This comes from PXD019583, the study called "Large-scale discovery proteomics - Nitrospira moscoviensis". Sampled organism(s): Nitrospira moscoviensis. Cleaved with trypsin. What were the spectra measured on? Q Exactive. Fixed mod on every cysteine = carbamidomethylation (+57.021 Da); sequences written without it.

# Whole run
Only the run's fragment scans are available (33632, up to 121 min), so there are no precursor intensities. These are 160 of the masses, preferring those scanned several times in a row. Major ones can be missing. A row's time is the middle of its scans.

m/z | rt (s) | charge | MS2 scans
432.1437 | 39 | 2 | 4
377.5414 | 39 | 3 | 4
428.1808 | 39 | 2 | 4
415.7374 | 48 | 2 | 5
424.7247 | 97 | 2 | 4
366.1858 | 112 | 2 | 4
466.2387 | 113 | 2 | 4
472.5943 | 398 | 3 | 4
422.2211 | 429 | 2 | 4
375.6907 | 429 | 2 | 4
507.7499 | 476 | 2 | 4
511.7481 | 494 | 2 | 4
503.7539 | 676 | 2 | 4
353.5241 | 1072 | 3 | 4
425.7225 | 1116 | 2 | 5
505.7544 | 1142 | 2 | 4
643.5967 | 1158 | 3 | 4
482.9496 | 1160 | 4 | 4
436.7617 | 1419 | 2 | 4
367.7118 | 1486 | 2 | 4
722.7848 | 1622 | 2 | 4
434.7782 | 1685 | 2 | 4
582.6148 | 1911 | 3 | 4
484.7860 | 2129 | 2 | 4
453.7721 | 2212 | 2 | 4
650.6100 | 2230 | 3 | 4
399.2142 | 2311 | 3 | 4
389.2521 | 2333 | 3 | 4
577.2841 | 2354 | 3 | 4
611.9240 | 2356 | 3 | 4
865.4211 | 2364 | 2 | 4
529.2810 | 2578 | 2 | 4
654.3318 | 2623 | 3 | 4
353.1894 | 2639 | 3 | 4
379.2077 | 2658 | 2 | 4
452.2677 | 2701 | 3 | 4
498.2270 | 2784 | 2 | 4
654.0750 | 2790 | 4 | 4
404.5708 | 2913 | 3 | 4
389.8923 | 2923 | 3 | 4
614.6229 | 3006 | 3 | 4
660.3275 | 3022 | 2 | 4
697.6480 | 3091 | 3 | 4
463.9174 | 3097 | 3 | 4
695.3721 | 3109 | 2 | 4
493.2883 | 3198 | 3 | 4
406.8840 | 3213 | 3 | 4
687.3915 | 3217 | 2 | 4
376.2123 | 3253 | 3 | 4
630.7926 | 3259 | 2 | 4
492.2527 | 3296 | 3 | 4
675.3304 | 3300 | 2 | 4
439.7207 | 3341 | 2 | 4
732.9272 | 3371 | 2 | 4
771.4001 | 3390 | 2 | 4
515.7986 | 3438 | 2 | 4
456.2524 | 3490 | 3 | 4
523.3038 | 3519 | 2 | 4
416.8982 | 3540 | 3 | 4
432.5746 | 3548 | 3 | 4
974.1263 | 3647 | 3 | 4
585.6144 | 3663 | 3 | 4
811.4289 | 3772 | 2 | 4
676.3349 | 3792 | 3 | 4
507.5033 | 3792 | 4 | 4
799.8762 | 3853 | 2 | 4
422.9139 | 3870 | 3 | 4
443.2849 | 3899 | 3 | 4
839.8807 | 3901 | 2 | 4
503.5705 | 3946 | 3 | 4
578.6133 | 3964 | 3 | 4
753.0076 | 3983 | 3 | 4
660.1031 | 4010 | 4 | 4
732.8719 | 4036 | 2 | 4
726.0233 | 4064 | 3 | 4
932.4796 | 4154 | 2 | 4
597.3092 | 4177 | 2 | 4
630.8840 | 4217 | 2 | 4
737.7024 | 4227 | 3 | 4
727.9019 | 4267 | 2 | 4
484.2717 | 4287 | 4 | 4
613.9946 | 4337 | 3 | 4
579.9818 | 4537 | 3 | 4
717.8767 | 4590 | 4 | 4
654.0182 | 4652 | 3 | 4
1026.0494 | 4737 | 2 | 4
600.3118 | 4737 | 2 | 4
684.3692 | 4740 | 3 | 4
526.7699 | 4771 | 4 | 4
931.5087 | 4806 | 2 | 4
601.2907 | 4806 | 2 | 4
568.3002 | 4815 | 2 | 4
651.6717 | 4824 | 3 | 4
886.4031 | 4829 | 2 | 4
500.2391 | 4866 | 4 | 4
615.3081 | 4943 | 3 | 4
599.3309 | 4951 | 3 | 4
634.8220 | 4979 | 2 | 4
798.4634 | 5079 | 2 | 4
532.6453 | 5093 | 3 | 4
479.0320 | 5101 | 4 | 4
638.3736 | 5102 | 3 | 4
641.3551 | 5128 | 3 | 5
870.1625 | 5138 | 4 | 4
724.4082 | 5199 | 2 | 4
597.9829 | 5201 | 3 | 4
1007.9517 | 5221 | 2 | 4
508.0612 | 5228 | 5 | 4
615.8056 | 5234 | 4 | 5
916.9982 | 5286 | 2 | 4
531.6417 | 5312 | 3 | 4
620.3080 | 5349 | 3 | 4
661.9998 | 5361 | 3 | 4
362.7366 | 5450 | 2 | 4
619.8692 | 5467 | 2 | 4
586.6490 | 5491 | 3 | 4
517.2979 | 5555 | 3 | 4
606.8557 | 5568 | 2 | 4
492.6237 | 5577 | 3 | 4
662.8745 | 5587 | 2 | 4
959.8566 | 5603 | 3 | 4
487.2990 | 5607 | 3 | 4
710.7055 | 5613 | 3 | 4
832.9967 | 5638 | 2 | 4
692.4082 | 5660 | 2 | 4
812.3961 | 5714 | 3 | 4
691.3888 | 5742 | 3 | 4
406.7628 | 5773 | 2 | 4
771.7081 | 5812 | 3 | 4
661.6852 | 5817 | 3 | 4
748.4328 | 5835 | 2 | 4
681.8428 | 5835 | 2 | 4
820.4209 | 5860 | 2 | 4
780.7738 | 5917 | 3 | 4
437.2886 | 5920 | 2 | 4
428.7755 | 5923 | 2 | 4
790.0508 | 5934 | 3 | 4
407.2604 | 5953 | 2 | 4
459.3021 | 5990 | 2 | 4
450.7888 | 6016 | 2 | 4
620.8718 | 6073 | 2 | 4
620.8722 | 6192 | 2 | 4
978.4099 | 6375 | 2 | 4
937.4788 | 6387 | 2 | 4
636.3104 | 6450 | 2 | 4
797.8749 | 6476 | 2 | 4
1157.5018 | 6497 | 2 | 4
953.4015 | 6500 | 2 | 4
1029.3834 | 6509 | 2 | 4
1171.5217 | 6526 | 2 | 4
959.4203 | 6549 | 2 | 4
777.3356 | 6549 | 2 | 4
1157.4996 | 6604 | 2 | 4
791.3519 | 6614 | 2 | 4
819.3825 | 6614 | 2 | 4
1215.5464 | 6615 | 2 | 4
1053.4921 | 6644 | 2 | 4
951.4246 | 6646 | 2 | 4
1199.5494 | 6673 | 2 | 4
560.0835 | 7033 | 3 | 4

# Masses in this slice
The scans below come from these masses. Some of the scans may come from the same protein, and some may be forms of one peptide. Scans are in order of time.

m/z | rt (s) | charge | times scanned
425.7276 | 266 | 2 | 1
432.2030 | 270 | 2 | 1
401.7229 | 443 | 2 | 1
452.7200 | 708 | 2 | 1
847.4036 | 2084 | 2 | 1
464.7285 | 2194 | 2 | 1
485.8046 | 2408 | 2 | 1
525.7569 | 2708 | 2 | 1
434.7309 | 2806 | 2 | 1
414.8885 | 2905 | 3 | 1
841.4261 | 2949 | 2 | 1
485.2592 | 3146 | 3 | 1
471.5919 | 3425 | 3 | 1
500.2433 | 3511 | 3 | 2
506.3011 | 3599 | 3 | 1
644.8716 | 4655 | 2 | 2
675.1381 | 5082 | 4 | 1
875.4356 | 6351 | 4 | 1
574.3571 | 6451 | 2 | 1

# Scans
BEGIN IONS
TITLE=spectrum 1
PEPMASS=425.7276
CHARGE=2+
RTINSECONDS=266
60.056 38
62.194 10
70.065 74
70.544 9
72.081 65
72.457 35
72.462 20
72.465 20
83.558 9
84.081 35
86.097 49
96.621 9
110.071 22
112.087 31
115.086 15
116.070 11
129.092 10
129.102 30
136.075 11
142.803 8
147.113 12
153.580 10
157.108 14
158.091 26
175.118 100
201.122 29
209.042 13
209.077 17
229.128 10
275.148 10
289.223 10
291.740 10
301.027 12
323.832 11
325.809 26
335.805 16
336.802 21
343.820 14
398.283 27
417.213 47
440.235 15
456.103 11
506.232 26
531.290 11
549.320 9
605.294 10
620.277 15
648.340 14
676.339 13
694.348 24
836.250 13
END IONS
ID: RYGEVAR - 99%
Fragment matches: 72.081 = V immonium | 112.087 = R-17 immonium | 136.075 = Y immonium | 157.108 = y1-18 | 158.091 = y1-17 | 175.118 = y1 | 229.128 = y2-17 | 417.213 = precursor-17^2 | 506.232 = b4 | 531.290 = y5 | 605.294 = b5 | 648.340 = a6 | 676.339 = b6 | 694.348 = y6

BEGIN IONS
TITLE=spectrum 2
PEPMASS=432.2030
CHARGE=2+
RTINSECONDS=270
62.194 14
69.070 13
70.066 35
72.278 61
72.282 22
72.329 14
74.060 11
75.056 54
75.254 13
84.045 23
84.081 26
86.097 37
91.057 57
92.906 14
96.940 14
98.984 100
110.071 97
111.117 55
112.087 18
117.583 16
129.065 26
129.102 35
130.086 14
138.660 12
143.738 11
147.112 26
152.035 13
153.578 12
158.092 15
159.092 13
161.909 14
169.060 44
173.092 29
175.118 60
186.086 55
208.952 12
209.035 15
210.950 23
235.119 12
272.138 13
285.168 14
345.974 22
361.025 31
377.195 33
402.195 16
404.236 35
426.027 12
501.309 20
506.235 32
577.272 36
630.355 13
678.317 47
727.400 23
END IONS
ID: GQTAEMAR - 99%
Fragment matches: 74.060 = T immonium | 84.045 = E-18 immonium | 112.087 = R-17 immonium | 158.092 = a2 | 169.060 = b2-17 | 175.118 = y1 | 186.086 = b2 | 377.195 = y3 | 506.235 = y4 | 577.272 = y5 | 678.317 = y6

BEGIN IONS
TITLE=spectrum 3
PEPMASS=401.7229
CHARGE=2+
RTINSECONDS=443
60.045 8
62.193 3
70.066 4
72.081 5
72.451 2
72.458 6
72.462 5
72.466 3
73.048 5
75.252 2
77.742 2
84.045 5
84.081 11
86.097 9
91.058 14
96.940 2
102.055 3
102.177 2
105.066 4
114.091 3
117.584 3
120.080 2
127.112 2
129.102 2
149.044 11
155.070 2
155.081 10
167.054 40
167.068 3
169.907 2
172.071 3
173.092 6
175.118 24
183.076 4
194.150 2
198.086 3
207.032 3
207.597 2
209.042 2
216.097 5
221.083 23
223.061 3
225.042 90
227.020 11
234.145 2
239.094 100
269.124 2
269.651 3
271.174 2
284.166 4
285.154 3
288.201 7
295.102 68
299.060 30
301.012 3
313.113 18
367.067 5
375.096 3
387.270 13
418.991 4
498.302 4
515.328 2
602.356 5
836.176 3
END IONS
ID: EASQVIR - 90%
Fragment matches: 60.045 = S immonium | 72.081 = V immonium | 84.045 = E-18 immonium | 86.097 = L/I immonium | 102.055 = a1 | 173.092 = a2 | 175.118 = y1 | 183.076 = b2-18 | 271.174 = y2-17 | 288.201 = y2 | 387.270 = y3 | 498.302 = y4-17 | 515.328 = y4 | 602.356 = y5

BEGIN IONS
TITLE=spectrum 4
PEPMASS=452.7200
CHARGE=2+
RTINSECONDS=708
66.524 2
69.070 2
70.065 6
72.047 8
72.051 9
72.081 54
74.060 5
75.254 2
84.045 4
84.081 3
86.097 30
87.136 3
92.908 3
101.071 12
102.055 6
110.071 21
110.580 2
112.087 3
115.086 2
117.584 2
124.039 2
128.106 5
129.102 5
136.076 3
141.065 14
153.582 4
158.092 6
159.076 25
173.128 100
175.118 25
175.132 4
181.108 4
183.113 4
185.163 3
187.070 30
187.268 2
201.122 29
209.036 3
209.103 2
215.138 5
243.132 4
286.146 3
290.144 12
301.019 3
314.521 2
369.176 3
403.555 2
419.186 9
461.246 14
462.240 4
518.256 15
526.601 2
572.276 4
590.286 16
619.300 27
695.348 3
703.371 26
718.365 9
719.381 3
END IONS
ID: GEVTVEDR - 99%
Fragment matches: 72.081 = V immonium | 74.060 = T immonium | 84.045 = E-18 immonium | 102.055 = E immonium | 112.087 = R-17 immonium | 158.092 = y1-17 | 159.076 = a2 | 175.118 = y1 | 187.070 = b2 | 290.144 = y2 | 369.176 = b4-18 | 419.186 = y3 | 518.256 = y4 | 619.300 = y5 | 718.365 = y6

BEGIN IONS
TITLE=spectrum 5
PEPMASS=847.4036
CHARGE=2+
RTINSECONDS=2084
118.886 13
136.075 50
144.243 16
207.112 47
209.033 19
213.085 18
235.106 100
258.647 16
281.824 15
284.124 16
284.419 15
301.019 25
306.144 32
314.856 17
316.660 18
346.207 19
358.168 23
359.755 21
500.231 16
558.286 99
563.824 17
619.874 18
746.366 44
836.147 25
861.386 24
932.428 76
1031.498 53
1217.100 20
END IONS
ID: YAASGNVVADSTPDAQK - 99%
Fragment matches: 136.075 = Y immonium | 207.112 = a2 | 213.085 = internal PD | 235.106 = b2 | 284.124 = internal PDA | 306.144 = b3 | 346.207 = y3 | 358.168 = internal SGNV | 558.286 = y5 | 746.366 = y7 | 861.386 = y8 | 932.428 = y9 | 1031.498 = y10

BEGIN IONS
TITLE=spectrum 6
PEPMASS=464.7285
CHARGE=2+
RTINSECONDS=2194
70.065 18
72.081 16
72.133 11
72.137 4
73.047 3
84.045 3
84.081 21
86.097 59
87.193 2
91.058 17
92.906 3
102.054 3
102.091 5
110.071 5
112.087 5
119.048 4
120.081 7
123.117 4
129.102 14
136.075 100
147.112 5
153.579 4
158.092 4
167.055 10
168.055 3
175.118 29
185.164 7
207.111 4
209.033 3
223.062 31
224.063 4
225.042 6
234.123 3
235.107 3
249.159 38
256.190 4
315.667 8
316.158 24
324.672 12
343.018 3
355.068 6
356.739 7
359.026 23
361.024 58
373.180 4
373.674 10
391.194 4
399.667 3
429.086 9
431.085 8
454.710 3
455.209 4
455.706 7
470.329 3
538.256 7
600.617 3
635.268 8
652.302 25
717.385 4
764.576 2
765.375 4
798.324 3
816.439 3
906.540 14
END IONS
ID: YINFTDR - 99%
Fragment matches: 86.097 = L/I immonium | 112.087 = R-17 immonium | 120.081 = F immonium | 136.075 = Y immonium | 158.092 = y1-17 | 175.118 = y1 | 249.159 = a2 | 373.180 = b3-18 | 391.194 = b3 | 538.256 = b4 | 635.268 = y5-17 | 652.302 = y5 | 765.375 = y6

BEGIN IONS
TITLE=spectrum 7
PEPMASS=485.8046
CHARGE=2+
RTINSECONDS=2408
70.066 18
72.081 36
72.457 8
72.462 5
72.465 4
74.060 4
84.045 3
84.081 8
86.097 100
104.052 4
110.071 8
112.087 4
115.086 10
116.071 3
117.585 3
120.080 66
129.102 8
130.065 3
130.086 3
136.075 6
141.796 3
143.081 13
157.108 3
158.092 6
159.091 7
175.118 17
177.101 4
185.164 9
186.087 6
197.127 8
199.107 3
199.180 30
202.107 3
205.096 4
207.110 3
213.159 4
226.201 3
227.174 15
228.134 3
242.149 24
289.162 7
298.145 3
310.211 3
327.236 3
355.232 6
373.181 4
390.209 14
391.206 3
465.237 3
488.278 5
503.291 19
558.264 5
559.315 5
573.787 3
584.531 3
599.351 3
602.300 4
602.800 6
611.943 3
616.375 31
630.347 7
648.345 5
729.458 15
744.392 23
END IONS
ID: AAVILITGGR - 99%
Fragment matches: 72.081 = V immonium | 74.060 = T immonium | 86.097 = L/I immonium | 112.087 = R-17 immonium | 115.086 = a2 | 143.081 = b2 | 157.108 = y1-18 | 158.092 = y1-17 | 175.118 = y1 | 185.164 = internal VI-28 | 199.180 = internal IL-28 | 213.159 = internal VI | 227.174 = internal IL | 242.149 = b3 | 289.162 = y3 | 327.236 = a4 | 355.232 = b4 | 373.181 = y4-17 | 390.209 = y4 | 503.291 = y5 | 599.351 = y6-17 | 616.375 = y6 | 729.458 = y7

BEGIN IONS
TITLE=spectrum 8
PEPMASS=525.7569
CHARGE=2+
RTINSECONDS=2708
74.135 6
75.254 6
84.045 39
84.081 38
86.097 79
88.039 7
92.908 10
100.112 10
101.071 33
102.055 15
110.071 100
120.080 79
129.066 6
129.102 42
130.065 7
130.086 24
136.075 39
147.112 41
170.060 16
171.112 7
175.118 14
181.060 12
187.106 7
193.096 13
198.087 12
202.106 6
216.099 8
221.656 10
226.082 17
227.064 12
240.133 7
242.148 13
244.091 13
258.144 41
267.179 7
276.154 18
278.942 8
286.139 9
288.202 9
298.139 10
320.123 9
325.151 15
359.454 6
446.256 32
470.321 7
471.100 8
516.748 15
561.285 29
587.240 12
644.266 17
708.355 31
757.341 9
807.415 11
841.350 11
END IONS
ID: QDVFDGIEK - 99%
Fragment matches: 84.045 = E-18 immonium | 84.081 = K-17 immonium | 86.097 = L/I immonium | 88.039 = D immonium | 101.071 = a1 | 102.055 = E immonium | 120.080 = F immonium | 129.102 = y1-18 | 130.086 = y1-17 | 147.112 = y1 | 171.112 = internal GI | 216.099 = a2 | 226.082 = b2-18 | 227.064 = b2-17 | 244.091 = b2 | 258.144 = y2-18 | 276.154 = y2 | 286.139 = internal DGI | 320.123 = internal FDG | 325.151 = b3-18 | 446.256 = y4 | 516.748 = precursor-18^2 | 561.285 = y5 | 587.240 = b5-18 | 644.266 = b6-18 | 708.355 = y6 | 757.341 = b7-18 | 807.415 = y7

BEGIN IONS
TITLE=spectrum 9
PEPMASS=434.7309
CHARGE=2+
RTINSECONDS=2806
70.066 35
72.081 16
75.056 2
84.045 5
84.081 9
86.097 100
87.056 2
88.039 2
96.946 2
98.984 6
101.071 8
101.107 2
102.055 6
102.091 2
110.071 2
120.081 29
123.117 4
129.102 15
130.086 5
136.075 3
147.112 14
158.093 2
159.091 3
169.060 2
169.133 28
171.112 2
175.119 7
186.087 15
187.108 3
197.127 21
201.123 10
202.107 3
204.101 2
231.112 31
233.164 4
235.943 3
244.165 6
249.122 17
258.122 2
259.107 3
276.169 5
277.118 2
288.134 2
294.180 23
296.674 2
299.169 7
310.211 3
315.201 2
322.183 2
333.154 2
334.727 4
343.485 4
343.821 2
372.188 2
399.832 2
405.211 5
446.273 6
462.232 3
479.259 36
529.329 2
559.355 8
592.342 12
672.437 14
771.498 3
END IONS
ID: EFLGQFK - 99%
Fragment matches: 84.045 = E-18 immonium | 84.081 = K-17 immonium | 86.097 = L/I immonium | 101.071 = Q immonium | 101.107 = K immonium | 102.055 = a1 | 120.081 = F immonium | 129.102 = y1-18 | 130.086 = y1-17 | 147.112 = y1 | 158.093 = internal GQ-28 | 171.112 = internal LG | 186.087 = internal GQ | 249.122 = a2 | 259.107 = b2-18 | 276.169 = y2-18 | 277.118 = b2 | 294.180 = y2 | 296.674 = y5^2 | 299.169 = internal LGQ | 333.154 = internal GQF | 372.188 = b3-18 | 405.211 = y3-17 | 462.232 = y4-17 | 479.259 = y4 | 592.342 = y5

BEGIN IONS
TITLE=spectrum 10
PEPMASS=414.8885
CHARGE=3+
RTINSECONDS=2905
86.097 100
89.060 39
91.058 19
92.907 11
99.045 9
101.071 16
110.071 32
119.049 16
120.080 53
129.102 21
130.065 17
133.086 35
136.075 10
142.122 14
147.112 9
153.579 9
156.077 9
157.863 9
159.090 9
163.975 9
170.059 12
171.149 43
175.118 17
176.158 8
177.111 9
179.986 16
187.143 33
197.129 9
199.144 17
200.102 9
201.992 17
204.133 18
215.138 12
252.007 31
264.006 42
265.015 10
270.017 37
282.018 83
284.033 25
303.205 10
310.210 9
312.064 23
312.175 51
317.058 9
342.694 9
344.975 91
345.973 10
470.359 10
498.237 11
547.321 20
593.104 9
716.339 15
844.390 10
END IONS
ID: LTLAQFAADHR - 99%
Fragment matches: 86.097 = L/I immonium | 101.071 = Q immonium | 110.071 = H immonium | 120.080 = F immonium | 175.118 = y1 | 187.143 = a2 | 197.129 = b2-18 | 215.138 = b2 | 310.210 = b3-18 | 312.175 = y2 | 498.237 = y4 | 716.339 = y6 | 844.390 = y7

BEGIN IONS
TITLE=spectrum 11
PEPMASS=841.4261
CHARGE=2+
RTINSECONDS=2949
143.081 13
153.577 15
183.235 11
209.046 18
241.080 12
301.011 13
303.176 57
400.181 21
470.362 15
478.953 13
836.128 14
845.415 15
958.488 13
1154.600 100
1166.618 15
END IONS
ID: AAQEQPVLNVVDDQR - 90%
Fragment matches: 143.081 = b2 | 303.176 = y2 | 400.181 = b4 | 845.415 = y7 | 958.488 = y8 | 1154.600 = y10

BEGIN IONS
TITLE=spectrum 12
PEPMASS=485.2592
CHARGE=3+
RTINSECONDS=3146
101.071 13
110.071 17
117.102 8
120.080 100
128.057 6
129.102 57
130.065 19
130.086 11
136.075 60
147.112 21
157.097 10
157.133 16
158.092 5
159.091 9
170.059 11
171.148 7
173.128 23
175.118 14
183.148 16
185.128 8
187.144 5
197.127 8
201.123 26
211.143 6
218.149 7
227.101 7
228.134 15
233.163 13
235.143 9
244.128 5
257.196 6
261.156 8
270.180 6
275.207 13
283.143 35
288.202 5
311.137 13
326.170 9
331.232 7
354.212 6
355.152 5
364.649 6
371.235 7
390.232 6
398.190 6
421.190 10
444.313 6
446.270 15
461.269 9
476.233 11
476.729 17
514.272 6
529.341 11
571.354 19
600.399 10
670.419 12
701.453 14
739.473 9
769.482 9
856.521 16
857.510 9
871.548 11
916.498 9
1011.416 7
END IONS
ID: FYVQIDNLADKK - 99%
Fragment matches: 101.071 = Q immonium | 120.080 = F immonium | 129.102 = y1-18 | 130.086 = y1-17 | 136.075 = Y immonium | 147.112 = y1 | 257.196 = y2-18 | 275.207 = y2 | 283.143 = a2 | 311.137 = b2 | 390.232 = y3 | 461.269 = y4 | 514.272 = y9-17^2 | 916.498 = y8

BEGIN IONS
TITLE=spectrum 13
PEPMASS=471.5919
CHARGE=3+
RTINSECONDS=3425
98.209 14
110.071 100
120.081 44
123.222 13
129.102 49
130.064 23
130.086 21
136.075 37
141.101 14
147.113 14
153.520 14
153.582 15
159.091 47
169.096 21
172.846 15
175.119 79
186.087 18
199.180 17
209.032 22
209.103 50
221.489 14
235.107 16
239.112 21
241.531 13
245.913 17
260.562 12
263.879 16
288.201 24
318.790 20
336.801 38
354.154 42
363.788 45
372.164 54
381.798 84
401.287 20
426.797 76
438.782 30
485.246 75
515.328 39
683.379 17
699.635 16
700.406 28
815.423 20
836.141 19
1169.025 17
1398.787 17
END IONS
ID: HAYLLDGQNLLR - 99%
Fragment matches: 110.071 = H immonium | 136.075 = Y immonium | 175.119 = y1 | 186.087 = internal GQ | 209.103 = b2 | 235.107 = internal AY | 288.201 = y2 | 354.154 = b3-18 | 372.164 = b3 | 401.287 = y3 | 485.246 = b4 | 515.328 = y4 | 683.379 = y6-17 | 700.406 = y6 | 815.423 = y7

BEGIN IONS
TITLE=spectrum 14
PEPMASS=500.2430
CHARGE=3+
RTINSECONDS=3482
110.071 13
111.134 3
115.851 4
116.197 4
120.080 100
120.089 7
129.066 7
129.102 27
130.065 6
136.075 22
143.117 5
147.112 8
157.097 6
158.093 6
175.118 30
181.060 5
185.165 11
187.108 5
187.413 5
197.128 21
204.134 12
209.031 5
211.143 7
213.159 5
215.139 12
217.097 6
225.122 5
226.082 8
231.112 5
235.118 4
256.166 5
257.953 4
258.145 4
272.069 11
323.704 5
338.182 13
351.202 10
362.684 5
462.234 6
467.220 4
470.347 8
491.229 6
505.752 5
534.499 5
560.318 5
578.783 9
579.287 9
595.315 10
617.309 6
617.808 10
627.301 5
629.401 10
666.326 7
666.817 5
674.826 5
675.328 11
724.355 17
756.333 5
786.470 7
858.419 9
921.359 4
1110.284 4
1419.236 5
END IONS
ID: QDVFDGIEKEYR - 99%
Fragment matches: 120.080 = F immonium | 136.075 = Y immonium | 158.093 = y1-17 | 175.118 = y1 | 226.082 = b2-18 | 338.182 = y2 | 362.684 = y5^2 | 467.220 = y3 | 578.783 = y9^2 | 579.287 = y9^2 iso1 | 595.315 = y4 | 724.355 = y5

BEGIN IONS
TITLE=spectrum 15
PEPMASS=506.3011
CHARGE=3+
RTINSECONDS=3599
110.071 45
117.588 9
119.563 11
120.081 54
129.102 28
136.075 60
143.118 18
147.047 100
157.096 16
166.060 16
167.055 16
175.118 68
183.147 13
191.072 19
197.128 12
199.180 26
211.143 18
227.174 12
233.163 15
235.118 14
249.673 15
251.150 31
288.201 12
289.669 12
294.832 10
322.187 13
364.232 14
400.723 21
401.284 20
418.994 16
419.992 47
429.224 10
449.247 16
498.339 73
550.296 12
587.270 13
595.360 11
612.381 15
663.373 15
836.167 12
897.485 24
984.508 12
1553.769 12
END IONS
ID: ILIHLNNSNPLLR - 99%
Fragment matches: 110.071 = H immonium | 175.118 = y1 | 199.180 = a2 | 227.174 = b2 | 249.673 = y4^2 | 288.201 = y2 | 364.232 = internal LIH | 401.284 = y3 | 498.339 = y4 | 550.296 = b10-17^2 | 595.360 = y5-17 | 612.381 = y5 | 663.373 = b12-17^2

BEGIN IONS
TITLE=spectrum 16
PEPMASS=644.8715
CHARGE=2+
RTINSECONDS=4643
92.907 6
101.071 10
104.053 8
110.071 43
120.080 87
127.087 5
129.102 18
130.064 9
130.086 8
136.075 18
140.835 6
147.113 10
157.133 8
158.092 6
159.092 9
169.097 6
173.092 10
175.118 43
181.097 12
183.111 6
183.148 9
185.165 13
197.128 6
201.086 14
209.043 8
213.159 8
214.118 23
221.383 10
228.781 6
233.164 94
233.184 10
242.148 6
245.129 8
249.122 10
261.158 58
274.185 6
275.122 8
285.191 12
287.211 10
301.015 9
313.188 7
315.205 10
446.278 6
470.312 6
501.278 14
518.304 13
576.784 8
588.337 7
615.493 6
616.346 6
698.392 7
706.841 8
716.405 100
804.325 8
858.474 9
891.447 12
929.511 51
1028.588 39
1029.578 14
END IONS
ID: FLVGGVPTPFVR - 99%
Fragment matches: 120.080 = F immonium | 158.092 = y1-17 | 175.118 = y1 | 185.165 = internal LV-28 | 197.128 = internal VP | 213.159 = internal LV | 214.118 = internal VGG | 233.164 = a2 | 245.129 = internal PF | 261.158 = b2 | 274.185 = y2 | 501.278 = y4-17 | 518.304 = y4 | 698.392 = y6-18 | 716.405 = y6 | 929.511 = y9 | 1028.588 = y10

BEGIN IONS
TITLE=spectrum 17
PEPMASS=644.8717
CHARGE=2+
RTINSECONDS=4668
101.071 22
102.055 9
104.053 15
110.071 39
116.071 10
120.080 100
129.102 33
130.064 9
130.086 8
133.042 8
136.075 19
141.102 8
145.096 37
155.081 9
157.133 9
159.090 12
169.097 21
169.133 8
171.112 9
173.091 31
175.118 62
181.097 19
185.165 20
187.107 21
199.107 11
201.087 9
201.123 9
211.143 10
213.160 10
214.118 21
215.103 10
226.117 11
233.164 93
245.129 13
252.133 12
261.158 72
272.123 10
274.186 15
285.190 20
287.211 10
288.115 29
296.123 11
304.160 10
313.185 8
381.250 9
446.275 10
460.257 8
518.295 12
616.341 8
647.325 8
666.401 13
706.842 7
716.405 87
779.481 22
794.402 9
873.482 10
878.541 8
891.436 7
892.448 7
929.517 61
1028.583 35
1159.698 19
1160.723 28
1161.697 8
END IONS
The same precursor as scan 16 and at about the same time. Shared peaks include that scan's b2, y1, y2, y6, y9 and y10.
ID: FLVGGVPTPFVR - 90%
Fragment matches: 120.080 = F immonium | 171.112 = internal PT-28 | 175.118 = y1 | 181.097 = internal PT-18 | 185.165 = internal LV-28 | 199.107 = internal PT | 213.160 = internal LV | 214.118 = internal VGG | 233.164 = a2 | 245.129 = internal PF | 261.158 = b2 | 274.186 = y2 | 313.185 = internal VGGV | 716.405 = y6 | 929.517 = y9 | 1028.583 = y10

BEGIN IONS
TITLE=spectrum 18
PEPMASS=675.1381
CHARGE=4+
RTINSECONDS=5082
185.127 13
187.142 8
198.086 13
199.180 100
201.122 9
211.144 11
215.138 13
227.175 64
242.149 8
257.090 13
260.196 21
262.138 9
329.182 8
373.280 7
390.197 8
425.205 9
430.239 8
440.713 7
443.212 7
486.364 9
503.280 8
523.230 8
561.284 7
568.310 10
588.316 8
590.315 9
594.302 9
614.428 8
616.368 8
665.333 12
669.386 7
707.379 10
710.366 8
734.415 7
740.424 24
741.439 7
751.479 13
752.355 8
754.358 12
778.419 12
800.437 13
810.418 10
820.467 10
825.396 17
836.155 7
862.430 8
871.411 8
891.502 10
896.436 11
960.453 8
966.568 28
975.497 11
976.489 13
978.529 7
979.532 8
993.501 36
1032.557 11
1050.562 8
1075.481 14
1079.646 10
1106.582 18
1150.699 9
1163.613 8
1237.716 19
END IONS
ID: ILITGAHGQLGSALQSALSQHQLILK - 90%
Fragment matches: 187.142 = y3^2 | 199.180 = a2 | 227.175 = b2 | 260.196 = y2 | 329.182 = internal LQS | 373.280 = y3 | 486.364 = y4 | 614.428 = y5 | 751.479 = y6 | 891.502 = b9 | 966.568 = y8 | 1079.646 = y9 | 1106.582 = b22^2 | 1150.699 = y10 | 1237.716 = y11
Probably mixed in: AGKDIALALDCAASELYDK (3+), giving 262.138 = y2 | 425.205 = y3 | 669.386 = b7 | 740.424 = b8 | 754.358 = y6 | 825.396 = y7 | 896.436 = y8

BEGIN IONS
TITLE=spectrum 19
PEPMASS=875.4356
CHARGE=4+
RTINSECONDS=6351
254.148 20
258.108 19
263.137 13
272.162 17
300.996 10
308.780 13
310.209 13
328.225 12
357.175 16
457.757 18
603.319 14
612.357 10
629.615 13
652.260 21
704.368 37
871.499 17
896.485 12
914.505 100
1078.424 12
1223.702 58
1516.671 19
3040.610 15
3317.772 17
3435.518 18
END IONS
ID: GDCTWHEFAQAIVQEMGLTVPVLPITTAQAGR at M+2 - 60%; anything else - 40%
Fragment matches: 254.148 = internal GLT-18 | 258.108 = internal QE | 272.162 = internal GLT | 357.175 = internal VQE | 457.757 = y9^2 | 603.319 = y6 | 612.357 = y12^2 | 652.260 = b11^2 | 704.368 = y7 | 896.485 = y9-18 | 914.505 = y9 | 1223.702 = y12

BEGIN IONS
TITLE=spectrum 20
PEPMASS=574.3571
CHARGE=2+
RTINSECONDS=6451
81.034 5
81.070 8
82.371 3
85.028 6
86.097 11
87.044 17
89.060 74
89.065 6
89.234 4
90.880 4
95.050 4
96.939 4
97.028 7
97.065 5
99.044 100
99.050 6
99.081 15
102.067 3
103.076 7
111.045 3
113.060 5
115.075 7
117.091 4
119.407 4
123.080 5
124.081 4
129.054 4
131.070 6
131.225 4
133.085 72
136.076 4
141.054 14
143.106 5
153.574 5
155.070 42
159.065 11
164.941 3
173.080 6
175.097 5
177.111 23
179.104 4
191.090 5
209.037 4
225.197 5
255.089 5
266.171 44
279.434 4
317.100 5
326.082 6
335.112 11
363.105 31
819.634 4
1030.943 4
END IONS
ID: not identified

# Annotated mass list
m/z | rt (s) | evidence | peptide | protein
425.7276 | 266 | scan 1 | RYGEVAR | cysNC
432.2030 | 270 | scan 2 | GQTAEMAR | cysNC
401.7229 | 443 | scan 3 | EASQVIR | cysNC
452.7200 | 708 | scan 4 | GEVTVEDR | cysNC
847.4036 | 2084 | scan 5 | YAASGNVVADSTPDAQK | Putative TonB-dependent receptor (A0A0K2G7T3)
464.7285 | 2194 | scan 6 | YINFTDR | Putative TonB-dependent receptor (A0A0K2G7T3)
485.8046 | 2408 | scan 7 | AAVILITGGR | cysNC
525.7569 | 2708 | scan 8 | QDVFDGIEK | cysNC
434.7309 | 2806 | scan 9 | EFLGQFK | cysNC
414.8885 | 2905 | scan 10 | LTLAQFAADHR | Putative TonB-dependent receptor (A0A0K2G7T3)
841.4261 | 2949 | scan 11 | AAQEQPVLNVVDDQR | rfbD
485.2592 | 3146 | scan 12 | FYVQIDNLADKK | Putative TonB-dependent receptor (A0A0K2G7T3)
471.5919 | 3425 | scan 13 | HAYLLDGQNLLR | cysNC
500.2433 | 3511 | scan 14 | QDVFDGIEKEYR | cysNC
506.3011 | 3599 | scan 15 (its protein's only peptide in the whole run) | ILIHLNNSNPLLR | pqqB (rests on one peptide)
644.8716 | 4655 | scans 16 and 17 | FLVGGVPTPFVR | Putative TonB-dependent receptor (A0A0K2G7T3)
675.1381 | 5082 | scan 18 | ILITGAHGQLGSALQSALSQHQLILK | rfbD
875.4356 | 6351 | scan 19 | GDCTWHEFAQAIVQEMGLTVPVLPITTAQAGR at M+2 (uncertain) | rfbD, if the peptide is right
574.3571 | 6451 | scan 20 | unlabelled | -

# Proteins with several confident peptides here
- Scans 1, 2, 3, 4, 7, 8, 9, 13 and 14: 9 peptides of sulfate adenylyltransferase (cysNC, A0A0K2G723). These scans cover residues 160-178, 441-448, 456-465, 486-497, 509-523 and 545-551 of its 616 residues.
- Scans 5, 6, 10, 12, 16 and 17: 5 peptides of Putative TonB-dependent receptor (NITMOv2_0554, A0A0K2G7T3). These scans cover residues 338-348, 655-673 and 748-776 of its 796 residues.
- Scans 11 and 18: 2 peptides of dTDP-4-dehydrorhamnose reductase (rfbD, A0A0K2GG00). These scans cover residues 3-28 and 163-177 of its 283 residues. Scan 19 may belong here too.